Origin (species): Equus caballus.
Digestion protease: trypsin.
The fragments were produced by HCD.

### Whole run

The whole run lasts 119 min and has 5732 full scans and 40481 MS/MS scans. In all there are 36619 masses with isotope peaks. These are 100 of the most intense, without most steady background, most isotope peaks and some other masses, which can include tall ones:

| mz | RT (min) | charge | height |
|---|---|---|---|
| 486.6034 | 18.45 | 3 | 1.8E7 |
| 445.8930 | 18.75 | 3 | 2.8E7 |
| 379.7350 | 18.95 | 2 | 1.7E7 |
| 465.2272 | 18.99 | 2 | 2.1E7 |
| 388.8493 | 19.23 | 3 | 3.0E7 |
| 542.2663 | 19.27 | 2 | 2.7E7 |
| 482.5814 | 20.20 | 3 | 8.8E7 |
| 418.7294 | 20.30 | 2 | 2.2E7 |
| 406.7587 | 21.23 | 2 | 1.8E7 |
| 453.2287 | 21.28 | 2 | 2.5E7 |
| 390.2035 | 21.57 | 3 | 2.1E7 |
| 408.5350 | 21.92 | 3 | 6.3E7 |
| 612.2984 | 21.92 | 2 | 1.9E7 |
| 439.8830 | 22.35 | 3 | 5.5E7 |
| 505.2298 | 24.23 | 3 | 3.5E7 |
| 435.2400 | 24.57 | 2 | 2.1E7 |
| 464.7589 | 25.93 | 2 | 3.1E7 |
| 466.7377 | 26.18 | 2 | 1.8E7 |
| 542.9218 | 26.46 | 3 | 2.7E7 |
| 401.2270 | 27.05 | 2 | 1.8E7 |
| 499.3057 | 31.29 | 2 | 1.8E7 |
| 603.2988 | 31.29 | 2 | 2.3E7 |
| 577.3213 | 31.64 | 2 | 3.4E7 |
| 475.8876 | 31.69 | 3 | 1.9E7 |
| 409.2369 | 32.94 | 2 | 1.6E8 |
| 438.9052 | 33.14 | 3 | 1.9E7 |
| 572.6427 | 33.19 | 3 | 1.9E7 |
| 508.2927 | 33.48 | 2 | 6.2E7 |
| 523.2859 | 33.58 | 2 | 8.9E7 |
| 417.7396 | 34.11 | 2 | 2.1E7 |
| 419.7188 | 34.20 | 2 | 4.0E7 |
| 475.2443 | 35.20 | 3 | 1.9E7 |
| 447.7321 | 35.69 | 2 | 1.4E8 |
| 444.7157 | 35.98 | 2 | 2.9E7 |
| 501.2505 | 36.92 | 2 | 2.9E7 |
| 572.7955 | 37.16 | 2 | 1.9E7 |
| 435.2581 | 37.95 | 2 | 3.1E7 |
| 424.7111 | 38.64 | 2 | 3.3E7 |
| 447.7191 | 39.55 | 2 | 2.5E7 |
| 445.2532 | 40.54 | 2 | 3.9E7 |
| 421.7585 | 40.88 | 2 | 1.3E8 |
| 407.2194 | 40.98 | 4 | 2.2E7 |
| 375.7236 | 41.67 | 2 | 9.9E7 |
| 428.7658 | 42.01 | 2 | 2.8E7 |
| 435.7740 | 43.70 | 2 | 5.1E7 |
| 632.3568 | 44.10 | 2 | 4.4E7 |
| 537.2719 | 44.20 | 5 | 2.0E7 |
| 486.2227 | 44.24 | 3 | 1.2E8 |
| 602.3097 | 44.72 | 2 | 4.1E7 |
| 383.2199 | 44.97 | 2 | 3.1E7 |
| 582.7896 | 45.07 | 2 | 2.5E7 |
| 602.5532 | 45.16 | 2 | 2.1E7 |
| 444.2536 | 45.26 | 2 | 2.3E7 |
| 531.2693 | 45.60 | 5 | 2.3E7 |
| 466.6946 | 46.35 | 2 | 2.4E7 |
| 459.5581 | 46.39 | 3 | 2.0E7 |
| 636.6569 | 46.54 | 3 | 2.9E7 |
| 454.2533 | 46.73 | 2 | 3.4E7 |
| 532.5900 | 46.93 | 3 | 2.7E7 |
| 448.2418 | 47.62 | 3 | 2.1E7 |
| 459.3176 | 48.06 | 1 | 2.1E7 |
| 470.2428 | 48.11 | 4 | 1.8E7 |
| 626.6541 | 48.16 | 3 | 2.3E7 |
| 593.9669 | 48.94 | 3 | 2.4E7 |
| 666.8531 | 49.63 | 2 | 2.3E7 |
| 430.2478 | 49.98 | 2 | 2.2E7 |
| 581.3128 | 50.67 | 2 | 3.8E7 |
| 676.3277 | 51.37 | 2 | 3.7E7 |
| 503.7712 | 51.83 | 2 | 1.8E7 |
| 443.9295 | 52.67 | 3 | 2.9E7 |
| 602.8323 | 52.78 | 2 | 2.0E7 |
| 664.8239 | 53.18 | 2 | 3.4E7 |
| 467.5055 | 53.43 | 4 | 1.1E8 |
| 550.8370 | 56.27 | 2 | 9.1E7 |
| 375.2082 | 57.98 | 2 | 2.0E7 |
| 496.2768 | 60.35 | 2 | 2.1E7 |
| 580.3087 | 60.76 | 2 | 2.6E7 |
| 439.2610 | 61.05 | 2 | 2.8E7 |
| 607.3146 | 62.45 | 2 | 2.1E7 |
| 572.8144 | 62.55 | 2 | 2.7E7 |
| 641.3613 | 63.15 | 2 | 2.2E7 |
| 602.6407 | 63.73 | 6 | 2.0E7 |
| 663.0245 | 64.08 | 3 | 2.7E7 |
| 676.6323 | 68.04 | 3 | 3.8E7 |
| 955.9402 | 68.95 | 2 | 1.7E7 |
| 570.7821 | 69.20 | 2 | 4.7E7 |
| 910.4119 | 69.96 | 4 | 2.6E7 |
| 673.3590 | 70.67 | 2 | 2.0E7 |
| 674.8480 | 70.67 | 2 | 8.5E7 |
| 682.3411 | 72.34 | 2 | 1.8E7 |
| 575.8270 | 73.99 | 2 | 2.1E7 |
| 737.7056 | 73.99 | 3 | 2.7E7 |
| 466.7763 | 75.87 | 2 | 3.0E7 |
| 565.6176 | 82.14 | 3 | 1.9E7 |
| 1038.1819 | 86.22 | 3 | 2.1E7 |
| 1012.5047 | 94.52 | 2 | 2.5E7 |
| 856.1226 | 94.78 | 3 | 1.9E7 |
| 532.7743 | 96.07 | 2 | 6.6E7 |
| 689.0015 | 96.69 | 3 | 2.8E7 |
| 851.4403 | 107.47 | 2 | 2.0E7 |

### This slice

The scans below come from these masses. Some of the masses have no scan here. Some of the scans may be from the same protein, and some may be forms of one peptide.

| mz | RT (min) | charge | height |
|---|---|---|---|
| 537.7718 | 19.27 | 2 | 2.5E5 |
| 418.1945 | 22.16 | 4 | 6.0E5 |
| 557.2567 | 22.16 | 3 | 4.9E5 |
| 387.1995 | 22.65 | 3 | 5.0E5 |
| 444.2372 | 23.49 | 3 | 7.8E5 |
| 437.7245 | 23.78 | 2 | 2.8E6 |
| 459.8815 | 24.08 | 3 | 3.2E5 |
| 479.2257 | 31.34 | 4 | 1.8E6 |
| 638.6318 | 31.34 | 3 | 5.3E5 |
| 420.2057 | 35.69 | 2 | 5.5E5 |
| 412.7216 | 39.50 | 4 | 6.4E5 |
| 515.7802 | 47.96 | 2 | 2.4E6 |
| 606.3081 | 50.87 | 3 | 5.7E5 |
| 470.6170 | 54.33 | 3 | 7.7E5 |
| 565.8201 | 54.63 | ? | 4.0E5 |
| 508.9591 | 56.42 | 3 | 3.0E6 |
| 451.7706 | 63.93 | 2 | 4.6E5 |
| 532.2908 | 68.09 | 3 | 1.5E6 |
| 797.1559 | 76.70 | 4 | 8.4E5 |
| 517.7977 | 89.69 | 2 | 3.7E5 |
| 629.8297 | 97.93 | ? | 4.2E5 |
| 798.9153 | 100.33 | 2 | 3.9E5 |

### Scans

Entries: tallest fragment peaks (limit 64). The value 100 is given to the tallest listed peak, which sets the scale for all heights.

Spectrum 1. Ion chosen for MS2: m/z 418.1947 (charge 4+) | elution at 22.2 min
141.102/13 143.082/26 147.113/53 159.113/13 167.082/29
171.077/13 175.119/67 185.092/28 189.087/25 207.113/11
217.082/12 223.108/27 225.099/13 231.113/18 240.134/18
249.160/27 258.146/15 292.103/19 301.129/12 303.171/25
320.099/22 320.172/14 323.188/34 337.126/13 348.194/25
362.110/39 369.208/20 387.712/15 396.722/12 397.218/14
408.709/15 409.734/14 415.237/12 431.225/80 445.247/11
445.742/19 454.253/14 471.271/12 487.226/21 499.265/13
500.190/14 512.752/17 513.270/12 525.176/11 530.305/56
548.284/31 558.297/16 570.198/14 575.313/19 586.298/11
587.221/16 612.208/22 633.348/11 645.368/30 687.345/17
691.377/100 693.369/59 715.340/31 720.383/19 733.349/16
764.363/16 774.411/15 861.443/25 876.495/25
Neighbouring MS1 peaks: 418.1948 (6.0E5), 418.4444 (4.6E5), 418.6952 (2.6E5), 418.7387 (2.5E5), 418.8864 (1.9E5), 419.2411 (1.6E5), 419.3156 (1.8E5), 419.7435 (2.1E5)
Peptide matches:
* NGSHYSYSENRVEK - 0.90
Source protein: protein deglycase (PARK7, F6WPB4)
Labelled peaks: 431.225 y7^2, 147.113 y1, 323.188 y5^2, 645.368 y5, 861.443 y7, 512.752 y8^2, 387.712 y6^2, 258.146 y2-H2O, 774.411 y6

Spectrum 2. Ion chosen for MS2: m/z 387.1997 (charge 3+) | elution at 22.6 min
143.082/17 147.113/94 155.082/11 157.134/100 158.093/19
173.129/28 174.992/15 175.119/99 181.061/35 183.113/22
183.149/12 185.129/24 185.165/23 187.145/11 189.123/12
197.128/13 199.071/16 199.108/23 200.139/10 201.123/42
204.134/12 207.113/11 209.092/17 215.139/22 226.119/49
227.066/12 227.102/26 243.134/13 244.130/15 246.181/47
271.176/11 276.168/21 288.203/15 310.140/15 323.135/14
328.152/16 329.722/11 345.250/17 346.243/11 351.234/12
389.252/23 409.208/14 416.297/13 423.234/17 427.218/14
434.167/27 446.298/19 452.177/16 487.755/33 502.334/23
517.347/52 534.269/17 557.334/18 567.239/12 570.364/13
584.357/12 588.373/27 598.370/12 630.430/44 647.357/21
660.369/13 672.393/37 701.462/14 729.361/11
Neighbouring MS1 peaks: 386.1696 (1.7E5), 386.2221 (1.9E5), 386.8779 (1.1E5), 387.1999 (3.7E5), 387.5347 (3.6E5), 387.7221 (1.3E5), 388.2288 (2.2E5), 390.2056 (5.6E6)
Peptide matches:
* EDDKPETVVK - 0.80
Source protein: Adenylate kinase 3 (K9K2E4), if the peptide is right
Labelled peaks: 147.113 y1, 246.181 y2, 672.393 y6, 173.129 y3^2, 215.139 y4-NH3^2, 446.298 y4, 557.334 y5-H2O, 345.250 y3, 328.152 internal PET, 310.140 internal PET-H2O, 427.218 internal PETV, 227.066 b2-H2O, 567.239 b5-H2O

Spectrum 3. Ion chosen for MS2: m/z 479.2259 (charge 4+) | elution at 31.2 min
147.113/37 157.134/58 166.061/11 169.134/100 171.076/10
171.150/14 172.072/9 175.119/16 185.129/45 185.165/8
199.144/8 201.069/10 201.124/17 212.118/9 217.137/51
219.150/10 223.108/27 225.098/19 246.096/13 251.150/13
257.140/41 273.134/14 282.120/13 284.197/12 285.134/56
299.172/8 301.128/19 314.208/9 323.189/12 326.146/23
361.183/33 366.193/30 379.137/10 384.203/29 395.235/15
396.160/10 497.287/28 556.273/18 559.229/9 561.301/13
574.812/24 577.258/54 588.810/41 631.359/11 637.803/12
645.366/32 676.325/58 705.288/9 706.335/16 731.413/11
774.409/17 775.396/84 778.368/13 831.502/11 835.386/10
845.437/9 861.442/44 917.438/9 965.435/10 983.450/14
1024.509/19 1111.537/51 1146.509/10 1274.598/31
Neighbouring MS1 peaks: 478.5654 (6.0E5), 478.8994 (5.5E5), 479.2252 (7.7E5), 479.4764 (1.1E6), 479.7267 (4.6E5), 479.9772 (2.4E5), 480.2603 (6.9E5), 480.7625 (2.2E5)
Compared with scan 1, the neutral mass is about 244.12 Da heavier. The peaks in common include scan 1's y1, y5, y5^2, y6 and y7.
Peptide matches:
* IMNGSHYSYSENRVEK - 0.99
Source protein: protein deglycase (PARK7, F6WPB4)
Labelled peaks: 1111.537 y9, 217.137 a2, 861.442 y7, 147.113 y1, 645.366 y5, 1274.598 y10, 1024.509 y8, 556.273 y9^2, 774.409 y6, 706.335 y11^2, 282.120 internal GSH, 778.368 y13^2, 637.803 y10^2, 323.189 y5^2, 396.160 internal NGSH, 835.386 y14^2

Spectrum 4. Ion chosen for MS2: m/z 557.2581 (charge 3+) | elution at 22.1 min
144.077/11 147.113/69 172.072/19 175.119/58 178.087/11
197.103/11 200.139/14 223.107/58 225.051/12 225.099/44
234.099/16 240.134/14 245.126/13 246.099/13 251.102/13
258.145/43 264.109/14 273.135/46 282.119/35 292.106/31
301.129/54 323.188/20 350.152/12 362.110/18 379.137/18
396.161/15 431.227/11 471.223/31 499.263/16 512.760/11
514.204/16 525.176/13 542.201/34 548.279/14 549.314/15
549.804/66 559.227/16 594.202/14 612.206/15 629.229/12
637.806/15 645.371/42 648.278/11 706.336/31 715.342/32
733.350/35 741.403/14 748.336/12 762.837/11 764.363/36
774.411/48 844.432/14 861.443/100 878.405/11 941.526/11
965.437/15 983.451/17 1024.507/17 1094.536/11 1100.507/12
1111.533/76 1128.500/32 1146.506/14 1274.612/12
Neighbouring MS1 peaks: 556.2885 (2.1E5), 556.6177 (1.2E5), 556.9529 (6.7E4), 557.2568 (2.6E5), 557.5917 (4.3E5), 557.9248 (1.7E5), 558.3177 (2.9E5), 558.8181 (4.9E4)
Same neutral mass as scan 1, in a different charge state and at about the same time. Shared peaks include that scan's y1, y5, y5^2, y6, y7, y7^2 and y8^2.
Peptide matches:
* NGSHYSYSENRVEK - 0.99
Source protein: protein deglycase (PARK7, F6WPB4)
Labelled peaks: 861.443 y7, 1111.533 y9, 147.113 y1, 223.107 internal YS-CO, 301.129 internal HY, 774.411 y6, 273.135 internal HY-CO, 225.099 internal SH, 258.145 y2-H2O, 645.371 y5, 282.119 internal GSH, 542.201 b5-NH3, 471.223 y11^3, 706.336 y11^2, 323.188 y5^2, 172.072 b2, 379.137 b4-NH3, 1024.507 y8, 499.263 internal ENRV, 559.227 b5, 396.161 b4, 637.806 y10^2, 264.109 internal GSH-H2O, 251.102 internal YS, 1274.612 y10, 629.229 b6-NH3, 512.760 y8^2, 197.103 internal SH-CO, 144.077 a2, 648.278 b11^2, 431.227 y7^2

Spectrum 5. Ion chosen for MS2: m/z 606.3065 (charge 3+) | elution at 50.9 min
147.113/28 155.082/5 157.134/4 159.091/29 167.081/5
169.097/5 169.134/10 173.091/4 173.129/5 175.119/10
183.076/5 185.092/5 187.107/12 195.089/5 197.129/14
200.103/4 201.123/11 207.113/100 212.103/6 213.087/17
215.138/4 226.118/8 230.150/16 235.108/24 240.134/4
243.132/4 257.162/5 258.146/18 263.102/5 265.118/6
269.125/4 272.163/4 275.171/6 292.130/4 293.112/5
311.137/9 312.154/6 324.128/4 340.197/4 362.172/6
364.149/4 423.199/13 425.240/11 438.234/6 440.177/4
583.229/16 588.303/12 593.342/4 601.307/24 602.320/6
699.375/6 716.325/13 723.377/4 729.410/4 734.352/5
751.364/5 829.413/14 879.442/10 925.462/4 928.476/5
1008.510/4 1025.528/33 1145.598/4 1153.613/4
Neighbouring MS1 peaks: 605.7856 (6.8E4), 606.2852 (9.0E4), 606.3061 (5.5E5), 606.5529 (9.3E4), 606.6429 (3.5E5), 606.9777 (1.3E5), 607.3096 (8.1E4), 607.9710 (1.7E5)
Peptide matches:
* AYEAQTKPVLDYYQK - 0.99
Source protein: Adenylate kinase 3 (K9K2E4)
Labelled peaks: 207.113 a2, 1025.528 y8, 147.113 y1, 235.108 b2, 258.146 y2-NH3, 230.150 internal TK, 197.129 internal PV, 829.413 y6, 716.325 y5, 588.303 internal PVLDY, 425.240 internal PVLD, 169.134 internal PV-CO, 438.234 y3, 275.171 y2, 265.118 internal YE-CO, 293.112 internal YE, 257.162 y2-H2O, 751.364 internal PVLDYY, 928.476 y7, 1008.510 y8-NH3, 292.130 internal YQ, 364.149 b3, 200.103 internal AQ

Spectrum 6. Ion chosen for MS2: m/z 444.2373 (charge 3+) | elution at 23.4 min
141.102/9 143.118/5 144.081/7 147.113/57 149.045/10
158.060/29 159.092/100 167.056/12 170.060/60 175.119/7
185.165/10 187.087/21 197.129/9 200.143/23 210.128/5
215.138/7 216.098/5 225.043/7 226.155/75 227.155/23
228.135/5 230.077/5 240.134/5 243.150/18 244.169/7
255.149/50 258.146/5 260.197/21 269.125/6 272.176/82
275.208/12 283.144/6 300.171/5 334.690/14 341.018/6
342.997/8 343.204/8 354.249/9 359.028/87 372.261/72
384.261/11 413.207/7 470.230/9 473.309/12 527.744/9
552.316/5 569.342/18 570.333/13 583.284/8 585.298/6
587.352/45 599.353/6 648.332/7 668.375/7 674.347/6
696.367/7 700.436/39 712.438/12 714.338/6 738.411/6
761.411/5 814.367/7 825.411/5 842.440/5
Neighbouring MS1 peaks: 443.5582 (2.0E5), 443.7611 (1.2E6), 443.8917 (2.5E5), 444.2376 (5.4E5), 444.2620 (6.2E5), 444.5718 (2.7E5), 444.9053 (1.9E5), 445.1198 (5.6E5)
Peptide matches:
* KEREGLENDLK - 0.90
Source protein: Programmed cell death 6-interacting protein (PDCD6IP, A0A3Q2HWB5)
Labelled peaks: 147.113 y1, 260.197 y2, 470.230 b8-NH3^2, 527.744 b9-NH3^2, 583.284 b5-NH3, 696.367 b6-NH3, 413.207 b7-NH3^2, 825.411 b7-NH3, 842.440 b7, 240.134 b2-H2O, 258.146 b2

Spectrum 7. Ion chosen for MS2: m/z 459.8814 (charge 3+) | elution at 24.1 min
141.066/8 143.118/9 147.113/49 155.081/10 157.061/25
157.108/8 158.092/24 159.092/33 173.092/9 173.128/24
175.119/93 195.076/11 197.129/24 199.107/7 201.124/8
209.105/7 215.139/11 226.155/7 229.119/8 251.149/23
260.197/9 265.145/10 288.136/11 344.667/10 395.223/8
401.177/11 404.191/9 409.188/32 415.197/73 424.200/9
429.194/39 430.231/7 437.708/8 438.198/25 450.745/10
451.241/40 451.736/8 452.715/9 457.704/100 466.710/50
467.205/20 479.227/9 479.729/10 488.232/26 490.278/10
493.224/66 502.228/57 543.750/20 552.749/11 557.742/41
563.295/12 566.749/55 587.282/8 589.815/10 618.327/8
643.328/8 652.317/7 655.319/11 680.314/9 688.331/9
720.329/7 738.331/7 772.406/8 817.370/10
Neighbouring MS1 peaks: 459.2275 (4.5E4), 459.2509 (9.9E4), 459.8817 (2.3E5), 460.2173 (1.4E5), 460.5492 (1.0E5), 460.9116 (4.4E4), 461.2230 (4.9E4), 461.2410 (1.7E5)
Peptide matches: no reliable match

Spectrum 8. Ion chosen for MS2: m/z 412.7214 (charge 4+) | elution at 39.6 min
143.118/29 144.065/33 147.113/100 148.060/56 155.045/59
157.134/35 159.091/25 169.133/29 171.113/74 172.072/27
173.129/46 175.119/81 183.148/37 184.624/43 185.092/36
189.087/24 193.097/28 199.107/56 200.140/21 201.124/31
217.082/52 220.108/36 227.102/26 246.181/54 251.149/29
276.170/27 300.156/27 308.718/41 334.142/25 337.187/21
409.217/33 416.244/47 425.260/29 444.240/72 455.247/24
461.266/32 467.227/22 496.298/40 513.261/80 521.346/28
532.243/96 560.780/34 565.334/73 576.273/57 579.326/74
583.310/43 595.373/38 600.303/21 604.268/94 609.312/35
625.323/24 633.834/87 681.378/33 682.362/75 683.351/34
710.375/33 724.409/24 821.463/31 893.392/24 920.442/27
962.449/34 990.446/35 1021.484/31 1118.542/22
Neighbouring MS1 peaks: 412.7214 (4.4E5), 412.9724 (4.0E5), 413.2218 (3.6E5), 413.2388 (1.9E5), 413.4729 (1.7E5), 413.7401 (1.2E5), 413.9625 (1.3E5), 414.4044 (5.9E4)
Peptide matches:
* LGNPTDRNVC[+57.0215]FKVK - 0.99
Source protein: a variant or close relative of Vesicle-associated membrane protein-associated protein A (VAPA, A0A3Q2H6V0)
Labelled peaks: 147.113 y1, 633.834 y10^2, 682.362 y11^2, 171.113 b2, 246.181 y2, 583.310 y9^2, 683.351 internal PTDRNV, 681.378 y5, 143.118 a2, 521.346 y4, 625.323 y10-NH3^2, 455.247 y11^3
Likely co-fragmented peptide: DTGKTPVEPEVAIHR, 4+, precursor 412.97. Ions: 175.119 y1, 217.082 b2, 425.260 y3, 496.298 y4, 724.409 y6, 821.463 y7

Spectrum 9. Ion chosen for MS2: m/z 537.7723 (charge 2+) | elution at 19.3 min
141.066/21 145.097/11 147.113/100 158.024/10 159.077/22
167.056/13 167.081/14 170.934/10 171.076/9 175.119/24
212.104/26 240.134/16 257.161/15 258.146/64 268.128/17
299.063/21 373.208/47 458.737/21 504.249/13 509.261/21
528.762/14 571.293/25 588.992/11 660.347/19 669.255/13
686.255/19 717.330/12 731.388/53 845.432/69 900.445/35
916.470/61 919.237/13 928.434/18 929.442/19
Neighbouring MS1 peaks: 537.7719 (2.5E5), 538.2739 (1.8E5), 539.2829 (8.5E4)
Peptide matches:
* GTANARMPEK - 0.99
Source protein: Ribosomal protein L19 (RPL19, A0A9L0T8M5)
Labelled peaks: 147.113 y1, 845.432 y7, 258.146 y2-H2O, 916.470 y8, 731.388 y6, 373.208 y3, 212.104 b3-H2O, 571.293 b6, 159.077 b2, 141.066 b2-H2O, 458.737 y8^2, 509.261 y9^2, 929.442 b9 iso1, 660.347 y5, 928.434 b9, 528.762 parent-H2O^2, 504.249 y4

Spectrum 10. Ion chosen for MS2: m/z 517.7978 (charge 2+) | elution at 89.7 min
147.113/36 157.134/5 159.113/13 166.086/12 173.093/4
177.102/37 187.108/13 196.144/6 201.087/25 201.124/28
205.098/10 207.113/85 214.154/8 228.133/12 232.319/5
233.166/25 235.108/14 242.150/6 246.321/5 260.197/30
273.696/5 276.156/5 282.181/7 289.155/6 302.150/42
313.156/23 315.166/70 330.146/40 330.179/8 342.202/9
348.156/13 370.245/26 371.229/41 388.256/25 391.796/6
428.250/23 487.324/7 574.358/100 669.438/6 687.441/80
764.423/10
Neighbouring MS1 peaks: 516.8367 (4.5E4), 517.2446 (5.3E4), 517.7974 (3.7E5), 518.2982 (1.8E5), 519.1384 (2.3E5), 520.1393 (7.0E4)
Peptide matches:
* [+42.0106]-ASFISVQLK - 0.99
Source protein: Programmed cell death 6-interacting protein (PDCD6IP, A0A3Q2HWB5)
Labelled peaks: 574.358 y5, 207.113 internal SF-CO, 687.441 y6, 315.166 internal SVQ, 371.229 y3-NH3, 330.146 b3-H2O, 147.113 y1, 260.197 y2, 201.124 internal IS, 370.245 y3-H2O, 201.087 b2, 388.256 y3, 428.250 internal ISVQ, 235.108 internal SF, 348.156 b3, 187.108 internal SV, 159.113 internal SV-CO, 228.133 internal VQ, 214.154 internal QL-CO, 487.324 y4, 242.150 internal QL, 173.093 a2

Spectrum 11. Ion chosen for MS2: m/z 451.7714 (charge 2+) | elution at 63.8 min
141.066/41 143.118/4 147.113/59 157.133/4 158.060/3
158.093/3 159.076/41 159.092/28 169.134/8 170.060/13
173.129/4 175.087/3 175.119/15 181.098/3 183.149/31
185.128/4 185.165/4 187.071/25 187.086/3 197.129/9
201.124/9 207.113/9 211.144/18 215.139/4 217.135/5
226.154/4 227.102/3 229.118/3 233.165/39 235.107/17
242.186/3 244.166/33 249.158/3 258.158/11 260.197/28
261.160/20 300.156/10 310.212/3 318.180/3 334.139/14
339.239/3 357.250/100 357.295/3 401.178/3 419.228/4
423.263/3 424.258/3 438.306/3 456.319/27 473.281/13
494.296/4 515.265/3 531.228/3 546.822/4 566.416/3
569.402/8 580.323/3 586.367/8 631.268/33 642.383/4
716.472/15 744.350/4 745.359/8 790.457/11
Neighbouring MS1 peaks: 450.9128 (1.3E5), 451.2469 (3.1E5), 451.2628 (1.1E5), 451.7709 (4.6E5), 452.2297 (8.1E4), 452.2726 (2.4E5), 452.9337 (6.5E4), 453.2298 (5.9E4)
Peptide matches:
* GEFLVPLK - 0.99
Source protein: Ubiquitin-like protein ISG15 (ISG15, A0A9L0QZV7)
Labelled peaks: 357.250 y3, 147.113 y1, 159.076 a2, 260.197 y2, 456.319 y4, 187.071 b2, 716.472 y6, 334.139 b3, 569.402 y5, 438.306 y4-H2O, 242.186 y2-H2O, 310.212 internal LVP, 423.263 y7^2, 339.239 y3-H2O

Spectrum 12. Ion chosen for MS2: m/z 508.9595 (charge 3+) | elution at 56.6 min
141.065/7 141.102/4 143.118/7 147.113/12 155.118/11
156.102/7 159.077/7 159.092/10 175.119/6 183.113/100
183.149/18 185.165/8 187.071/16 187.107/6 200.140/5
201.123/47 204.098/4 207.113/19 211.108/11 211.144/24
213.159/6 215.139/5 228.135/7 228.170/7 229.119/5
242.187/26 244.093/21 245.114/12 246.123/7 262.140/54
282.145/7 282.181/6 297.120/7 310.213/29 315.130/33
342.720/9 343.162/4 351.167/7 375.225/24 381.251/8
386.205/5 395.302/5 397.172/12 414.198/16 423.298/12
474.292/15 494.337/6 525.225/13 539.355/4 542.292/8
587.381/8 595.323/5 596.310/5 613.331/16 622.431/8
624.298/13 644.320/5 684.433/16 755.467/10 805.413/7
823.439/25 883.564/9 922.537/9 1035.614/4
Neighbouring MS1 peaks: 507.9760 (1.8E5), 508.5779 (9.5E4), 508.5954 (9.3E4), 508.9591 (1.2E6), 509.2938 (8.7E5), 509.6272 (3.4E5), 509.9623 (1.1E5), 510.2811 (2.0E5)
Peptide matches:
* EVADQVKAPLVLKD - 0.99
Source protein: protein deglycase (PARK7, F6WPB4)
Labelled peaks: 262.140 y2, 201.123 a2, 315.130 internal ADQ, 310.213 internal PLV, 823.439 b8-H2O, 375.225 y3, 684.433 y6, 414.198 internal VADQ, 474.292 y4, 624.298 b6-H2O, 525.225 b5-H2O, 423.298 internal PLVL, 397.172 b4-H2O, 245.114 y2-NH3, 211.108 b2-H2O, 755.467 y7, 883.564 y8, 342.720 y6^2, 381.251 internal APLV, 587.381 y5, 282.145 b3-H2O, 282.181 internal APL, 229.119 b2, 343.162 internal DQV

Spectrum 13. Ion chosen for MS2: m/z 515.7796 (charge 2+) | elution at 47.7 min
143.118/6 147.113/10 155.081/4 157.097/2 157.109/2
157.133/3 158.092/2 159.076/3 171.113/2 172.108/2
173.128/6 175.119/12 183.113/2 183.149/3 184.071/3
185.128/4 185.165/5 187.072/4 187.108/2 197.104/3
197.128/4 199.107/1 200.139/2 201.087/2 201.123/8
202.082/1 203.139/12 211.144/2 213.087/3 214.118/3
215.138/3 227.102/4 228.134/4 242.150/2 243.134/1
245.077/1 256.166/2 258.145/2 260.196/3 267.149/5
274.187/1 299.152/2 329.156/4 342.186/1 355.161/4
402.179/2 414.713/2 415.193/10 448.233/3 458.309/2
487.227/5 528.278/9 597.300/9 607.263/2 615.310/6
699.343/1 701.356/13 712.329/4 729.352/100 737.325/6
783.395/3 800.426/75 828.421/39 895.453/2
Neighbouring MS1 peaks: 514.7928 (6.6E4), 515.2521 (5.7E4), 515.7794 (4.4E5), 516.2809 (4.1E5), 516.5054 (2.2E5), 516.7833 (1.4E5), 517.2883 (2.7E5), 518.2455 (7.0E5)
Peptide matches:
* REELSNVLA - 0.98
Source protein: 60S ribosomal protein L36 (RPL36, A0A3Q2LT36)
Labelled peaks: 729.352 b6, 800.426 a7, 828.421 b7, 701.356 a6, 203.139 y2, 415.193 b3, 528.278 b4, 597.300 b5-H2O, 201.123 internal LS, 615.310 b5, 173.128 internal LS-CO, 185.128 y2-H2O, 712.329 b6-NH3, 184.071 internal SN-H2O, 214.118 internal NV, 215.138 internal EL-CO, 183.113 internal LS-H2O, 414.713 b7^2, 299.152 b5-H2O^2, 243.134 internal EL, 202.082 internal SN

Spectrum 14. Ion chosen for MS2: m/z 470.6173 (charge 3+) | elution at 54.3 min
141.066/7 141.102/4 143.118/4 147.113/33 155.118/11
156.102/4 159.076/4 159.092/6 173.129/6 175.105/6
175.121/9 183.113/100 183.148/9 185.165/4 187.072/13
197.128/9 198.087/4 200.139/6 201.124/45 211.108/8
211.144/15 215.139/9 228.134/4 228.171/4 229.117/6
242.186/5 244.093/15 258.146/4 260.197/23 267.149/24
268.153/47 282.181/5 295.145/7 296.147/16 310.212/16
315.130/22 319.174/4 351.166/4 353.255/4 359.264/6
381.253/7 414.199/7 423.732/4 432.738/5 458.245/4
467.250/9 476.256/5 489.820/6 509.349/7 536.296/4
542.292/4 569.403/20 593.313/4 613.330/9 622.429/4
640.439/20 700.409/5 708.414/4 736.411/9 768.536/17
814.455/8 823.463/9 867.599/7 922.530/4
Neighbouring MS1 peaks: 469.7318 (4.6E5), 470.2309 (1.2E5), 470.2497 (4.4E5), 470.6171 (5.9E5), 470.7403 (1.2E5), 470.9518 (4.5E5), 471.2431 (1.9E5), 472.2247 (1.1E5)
Relative to scan 12, the neutral mass is about 115.03 Da lighter. The peaks in common include that scan's b2. Shifted by that mass: that scan's y2 to 147.113 (y1 here), y3 to 260.197 (y2 here), y4 to 359.264 (y3 here), y6 to 569.403 (y5 here), y7 to 640.439 (y6 here).
Peptide matches:
* EVADQVKAPLVLK - 0.99
Source protein: protein deglycase (PARK7, F6WPB4)
Labelled peaks: 201.124 a2, 147.113 y1, 260.197 y2, 315.130 internal ADQ, 569.403 y5, 640.439 y6, 768.536 y7, 310.212 internal PLV, 211.108 b2-H2O, 414.199 internal VADQ, 867.599 y8, 359.264 y3, 489.820 y9-NH3^2, 229.117 b2, 242.186 y2-H2O, 282.181 internal APL

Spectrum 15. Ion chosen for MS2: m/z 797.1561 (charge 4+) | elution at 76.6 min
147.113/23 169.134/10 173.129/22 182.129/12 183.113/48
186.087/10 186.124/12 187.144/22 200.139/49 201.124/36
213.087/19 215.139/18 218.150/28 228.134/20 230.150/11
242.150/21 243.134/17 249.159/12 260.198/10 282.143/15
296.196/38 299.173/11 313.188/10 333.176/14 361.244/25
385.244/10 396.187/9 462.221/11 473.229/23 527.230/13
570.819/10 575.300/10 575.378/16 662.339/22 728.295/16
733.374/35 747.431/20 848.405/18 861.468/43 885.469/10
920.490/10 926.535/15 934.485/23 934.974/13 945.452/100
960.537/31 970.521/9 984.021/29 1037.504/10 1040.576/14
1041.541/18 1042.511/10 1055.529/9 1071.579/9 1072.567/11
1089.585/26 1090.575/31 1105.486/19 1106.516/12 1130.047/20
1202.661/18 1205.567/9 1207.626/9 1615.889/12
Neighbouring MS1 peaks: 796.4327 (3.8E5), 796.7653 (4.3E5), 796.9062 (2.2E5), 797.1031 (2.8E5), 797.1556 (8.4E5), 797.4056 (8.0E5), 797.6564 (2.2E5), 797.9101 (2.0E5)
Peptide matches:
* VTIAGLAGKDPVQC[+57.0215]SRDVVIC[+57.0215]PDASLEDAK at M+1 - 0.99
Source protein: protein deglycase (PARK7, F6WPB4)
Labelled peaks: 945.452 y9, 200.139 y2-H2O, 183.113 b2-H2O, 296.196 b3-H2O, 201.124 b2, 733.374 y7, 984.021 b19^2, 218.150 y2, 934.485 b18^2, 473.229 y9^2, 147.113 y1, 662.339 y6, 173.129 a2, 187.144 internal TI-CO, 242.150 internal IAG, 1130.047 y20^2, 228.134 internal VQ, 213.087 internal DP, 1105.486 y10, 848.405 y8, 215.139 internal TI, 243.134 internal LE, 926.535 b10, 333.176 y3, 1040.576 b20^2, 186.124 internal GK, 462.221 y4, 299.173 internal GLAG, 385.244 b4, 313.188 internal AGLA, 575.300 y5

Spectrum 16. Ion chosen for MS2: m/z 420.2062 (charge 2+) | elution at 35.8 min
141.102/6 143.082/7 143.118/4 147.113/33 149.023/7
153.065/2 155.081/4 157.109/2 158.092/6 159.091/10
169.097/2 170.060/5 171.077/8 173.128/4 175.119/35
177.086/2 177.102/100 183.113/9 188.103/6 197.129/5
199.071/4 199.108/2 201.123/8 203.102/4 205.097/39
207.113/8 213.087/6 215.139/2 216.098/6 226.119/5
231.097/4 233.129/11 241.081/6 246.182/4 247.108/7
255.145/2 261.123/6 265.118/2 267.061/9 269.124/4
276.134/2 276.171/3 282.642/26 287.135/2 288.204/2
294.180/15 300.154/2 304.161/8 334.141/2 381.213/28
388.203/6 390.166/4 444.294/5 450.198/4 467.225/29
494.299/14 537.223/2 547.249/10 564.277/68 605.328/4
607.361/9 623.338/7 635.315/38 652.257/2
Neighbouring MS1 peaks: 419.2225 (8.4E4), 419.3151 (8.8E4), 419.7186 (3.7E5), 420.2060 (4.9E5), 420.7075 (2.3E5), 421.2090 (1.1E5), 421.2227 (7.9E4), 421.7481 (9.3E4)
Peptide matches:
* GFAPYER - 0.98
Source protein: 60S ribosomal protein L36 (RPL36, A0A3Q2LT36)
Labelled peaks: 177.102 a2, 564.277 y4, 205.097 b2, 635.315 y5, 175.119 y1, 467.225 y3, 282.642 y4^2, 233.129 internal PY-CO, 547.249 y4-NH3, 304.161 y2, 158.092 y1-NH3, 261.123 internal PY, 141.102 internal AP-CO, 390.166 internal PYE, 450.198 y3-NH3, 157.109 y1-H2O, 169.097 internal AP, 287.135 y2-NH3, 276.134 b3

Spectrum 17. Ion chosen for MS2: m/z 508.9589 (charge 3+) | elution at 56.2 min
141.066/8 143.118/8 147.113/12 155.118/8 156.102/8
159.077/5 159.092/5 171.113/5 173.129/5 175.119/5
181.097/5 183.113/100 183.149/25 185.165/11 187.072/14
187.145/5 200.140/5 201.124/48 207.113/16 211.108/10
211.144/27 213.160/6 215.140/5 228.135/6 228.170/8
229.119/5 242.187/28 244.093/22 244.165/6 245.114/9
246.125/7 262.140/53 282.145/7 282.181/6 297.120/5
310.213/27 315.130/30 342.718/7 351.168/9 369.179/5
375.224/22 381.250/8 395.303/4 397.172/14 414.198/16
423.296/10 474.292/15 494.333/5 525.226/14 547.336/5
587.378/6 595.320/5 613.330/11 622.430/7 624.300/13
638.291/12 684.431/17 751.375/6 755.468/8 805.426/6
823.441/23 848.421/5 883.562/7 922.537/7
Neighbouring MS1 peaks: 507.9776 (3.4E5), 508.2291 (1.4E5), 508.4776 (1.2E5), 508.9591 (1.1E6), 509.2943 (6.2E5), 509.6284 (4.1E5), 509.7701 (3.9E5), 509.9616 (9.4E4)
The same precursor as scan 12 and at about the same time. Recurring here: scan 12's y2, y3, y4, y5, y6, y6^2, y7 and y8.
Peptide matches:
* EVADQVKAPLVLKD - 0.99
Source protein: protein deglycase (PARK7, F6WPB4)
Labelled peaks: 262.140 y2, 201.124 a2, 315.130 internal ADQ, 310.213 internal PLV, 375.224 y3, 684.431 y6, 414.198 internal VADQ, 474.292 y4, 525.226 b5-H2O, 397.172 b4-H2O, 624.300 b6-H2O, 423.296 internal PLVL, 211.108 b2-H2O, 245.114 y2-NH3, 755.468 y7, 381.250 internal APLV, 342.718 y6^2, 282.145 b3-H2O, 883.562 y8, 587.378 y5, 282.181 internal APL, 229.119 b2, 547.336 y10-NH3^2

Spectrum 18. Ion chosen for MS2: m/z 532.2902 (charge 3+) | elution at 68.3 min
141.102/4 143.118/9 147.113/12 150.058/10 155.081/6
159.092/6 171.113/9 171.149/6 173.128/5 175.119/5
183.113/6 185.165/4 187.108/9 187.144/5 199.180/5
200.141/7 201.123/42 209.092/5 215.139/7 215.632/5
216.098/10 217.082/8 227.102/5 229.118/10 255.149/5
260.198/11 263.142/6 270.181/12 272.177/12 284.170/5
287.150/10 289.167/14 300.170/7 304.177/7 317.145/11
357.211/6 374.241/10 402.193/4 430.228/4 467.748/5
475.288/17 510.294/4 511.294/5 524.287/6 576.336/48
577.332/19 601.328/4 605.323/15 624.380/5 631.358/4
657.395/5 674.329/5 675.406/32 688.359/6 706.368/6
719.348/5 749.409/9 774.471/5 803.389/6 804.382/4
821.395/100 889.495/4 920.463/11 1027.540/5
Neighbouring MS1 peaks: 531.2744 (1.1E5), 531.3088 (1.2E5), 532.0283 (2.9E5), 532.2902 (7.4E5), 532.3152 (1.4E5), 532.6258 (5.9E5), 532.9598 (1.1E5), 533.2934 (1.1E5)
Peptide matches:
* FRGPFTDVVTTNLK - 0.99
Source protein: a variant or close relative of Vesicle-associated membrane protein-associated protein A (VAPA, A0A3Q2H6V0)
Labelled peaks: 821.395 b7, 576.336 y5, 201.123 internal VT, 675.406 y6, 475.288 y4, 605.323 b5, 147.113 y1, 317.145 internal TTN, 260.198 y2, 920.463 b8, 374.241 y3, 287.150 b2-NH3, 216.098 internal TN, 217.082 internal TD, 304.177 b2, 155.081 internal GP, 706.368 b6, 183.113 internal VT-H2O, 357.211 y3-NH3, 688.359 b6-H2O, 803.389 b7-H2O, 173.128 internal VT-CO, 657.395 y6-H2O, 774.471 y7, 430.228 internal TTNL, 889.495 y8, 402.193 b7-H2O^2

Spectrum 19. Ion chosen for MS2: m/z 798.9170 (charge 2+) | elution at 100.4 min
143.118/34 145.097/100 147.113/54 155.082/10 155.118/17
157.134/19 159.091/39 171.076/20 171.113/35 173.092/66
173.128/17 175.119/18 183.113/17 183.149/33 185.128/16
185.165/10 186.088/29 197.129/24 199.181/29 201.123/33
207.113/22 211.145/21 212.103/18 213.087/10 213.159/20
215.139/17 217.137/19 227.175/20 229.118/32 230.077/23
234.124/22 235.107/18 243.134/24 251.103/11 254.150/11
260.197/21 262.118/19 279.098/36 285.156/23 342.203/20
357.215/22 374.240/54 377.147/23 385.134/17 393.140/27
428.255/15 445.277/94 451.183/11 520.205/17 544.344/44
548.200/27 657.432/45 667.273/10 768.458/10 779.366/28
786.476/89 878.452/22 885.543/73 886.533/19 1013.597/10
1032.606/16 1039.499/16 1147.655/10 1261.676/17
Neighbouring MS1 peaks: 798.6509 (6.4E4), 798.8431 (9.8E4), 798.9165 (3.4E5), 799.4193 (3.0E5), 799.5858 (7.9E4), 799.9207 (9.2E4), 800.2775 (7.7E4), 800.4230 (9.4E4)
Peptide matches:
* TAYDNFVELVANLK - 0.99
Source protein: Programmed cell death 6-interacting protein (PDCD6IP, A0A3Q2HWB5)
Labelled peaks: 145.097 a2, 445.277 y4, 786.476 y7, 885.543 y8, 173.092 b2, 374.240 y3, 147.113 y1, 657.432 y6, 544.344 y5, 279.098 internal YD, 171.113 internal VA, 143.118 internal VA-CO, 201.123 internal VE-CO, 229.118 internal VE, 186.088 internal AN, 548.200 b5-NH3, 393.140 internal YDN, 243.134 internal EL, 377.147 internal DNF, 230.077 internal DN, 285.156 internal VAN, 207.113 internal AY-CO, 357.215 y3-NH3, 234.124 internal NF-CO, 260.197 y2, 213.159 internal LV, 342.203 internal VEL, 262.118 internal NF, 235.107 internal AY, 1261.676 y11, 215.139 internal EL-CO, 1032.606 y9, 428.255 y4-NH3, 251.103 internal YD-CO, 451.183 b4, 185.165 internal LV-CO, 768.458 y7-H2O, 155.082 b2-H2O

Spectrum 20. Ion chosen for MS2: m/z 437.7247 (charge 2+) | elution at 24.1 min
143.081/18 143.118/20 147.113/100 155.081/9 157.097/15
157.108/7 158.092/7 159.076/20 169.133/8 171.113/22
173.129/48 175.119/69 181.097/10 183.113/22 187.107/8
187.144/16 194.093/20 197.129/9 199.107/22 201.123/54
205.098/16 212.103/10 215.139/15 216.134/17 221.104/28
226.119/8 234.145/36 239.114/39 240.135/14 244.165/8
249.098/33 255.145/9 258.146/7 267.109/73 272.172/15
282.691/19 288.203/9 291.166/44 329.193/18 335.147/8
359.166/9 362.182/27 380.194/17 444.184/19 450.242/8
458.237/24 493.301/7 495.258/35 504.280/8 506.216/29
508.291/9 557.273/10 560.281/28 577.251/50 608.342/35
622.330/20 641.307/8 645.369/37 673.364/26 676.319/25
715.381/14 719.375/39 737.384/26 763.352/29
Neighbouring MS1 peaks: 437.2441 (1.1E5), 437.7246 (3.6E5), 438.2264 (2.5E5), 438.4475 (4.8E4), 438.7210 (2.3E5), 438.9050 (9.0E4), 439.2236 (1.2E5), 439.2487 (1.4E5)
Peptide matches:
* HEIGFGSK - 0.99
Source protein: protein deglycase (PARK7, F6WPB4)
Labelled peaks: 147.113 y1, 267.109 b2, 291.166 y3, 719.375 y7-H2O, 239.114 a2, 234.145 y2, 495.258 y5, 608.342 y6, 249.098 b2-H2O, 362.182 b3-H2O, 737.384 y7, 216.134 y2-H2O, 380.194 b3, 641.307 b6

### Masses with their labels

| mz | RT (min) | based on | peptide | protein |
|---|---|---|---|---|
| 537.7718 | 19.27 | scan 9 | GTANARMPEK | RPL19 |
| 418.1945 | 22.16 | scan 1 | NGSHYSYSENRVEK | PARK7 |
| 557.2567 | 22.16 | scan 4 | NGSHYSYSENRVEK | PARK7 |
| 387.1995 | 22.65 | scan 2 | EDDKPETVVK (uncertain) | Adenylate kinase 3 (K9K2E4), if the peptide is right |
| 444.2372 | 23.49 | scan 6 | KEREGLENDLK | PDCD6IP |
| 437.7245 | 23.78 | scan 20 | HEIGFGSK | PARK7 |
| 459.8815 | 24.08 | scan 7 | unknown | - |
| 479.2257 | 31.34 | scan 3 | IMNGSHYSYSENRVEK | PARK7 |
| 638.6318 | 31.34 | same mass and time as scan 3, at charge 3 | IMNGSHYSYSENRVEK | PARK7 |
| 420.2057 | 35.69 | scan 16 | GFAPYER | RPL36 |
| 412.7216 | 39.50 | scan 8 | LGNPTDRNVC[+57.0215]FKVK | a variant or close relative of VAPA |
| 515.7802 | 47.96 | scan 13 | REELSNVLA | RPL36 |
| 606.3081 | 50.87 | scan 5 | AYEAQTKPVLDYYQK | Adenylate kinase 3 (K9K2E4) |
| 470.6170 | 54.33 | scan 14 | EVADQVKAPLVLK | PARK7 |
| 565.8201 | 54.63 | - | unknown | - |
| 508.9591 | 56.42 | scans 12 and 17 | EVADQVKAPLVLKD | PARK7 |
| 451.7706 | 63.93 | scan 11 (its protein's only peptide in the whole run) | GEFLVPLK | ISG15 (rests on one peptide) |
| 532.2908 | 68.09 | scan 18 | FRGPFTDVVTTNLK | a variant or close relative of VAPA |
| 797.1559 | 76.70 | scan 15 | VTIAGLAGKDPVQC[+57.0215]SRDVVIC[+57.0215]PDASLEDAK at M+1 | PARK7 |
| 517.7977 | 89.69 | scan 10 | [+42.0106]-ASFISVQLK | PDCD6IP |
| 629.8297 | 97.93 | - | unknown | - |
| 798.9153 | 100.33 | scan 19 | TAYDNFVELVANLK | PDCD6IP |

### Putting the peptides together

- Scans 1, 3, 4, 12, 14, 15, 17 and 20: 6 peptides of protein deglycase (PARK7, F6WPB4). These scans cover residues 52-81, 134-141, 152-167 and 195-208 of its 208 residues.
- Scans 6, 10 and 19: 3 peptides of Programmed cell death 6-interacting protein (PDCD6IP, A0A3Q2HWB5). These scans cover residues 2-10, 564-574 and 658-671 of its 907 residues.
- Scans 8 and 18: 2 peptides of Vesicle-associated membrane protein-associated protein A (VAPA, A0A3Q2H6V0) or of its close relatives.
- Scans 13 and 16: 2 peptides of 60S ribosomal protein L36 (RPL36, A0A3Q2LT36). These scans cover residues 49-55 and 87-95 of its 105 residues.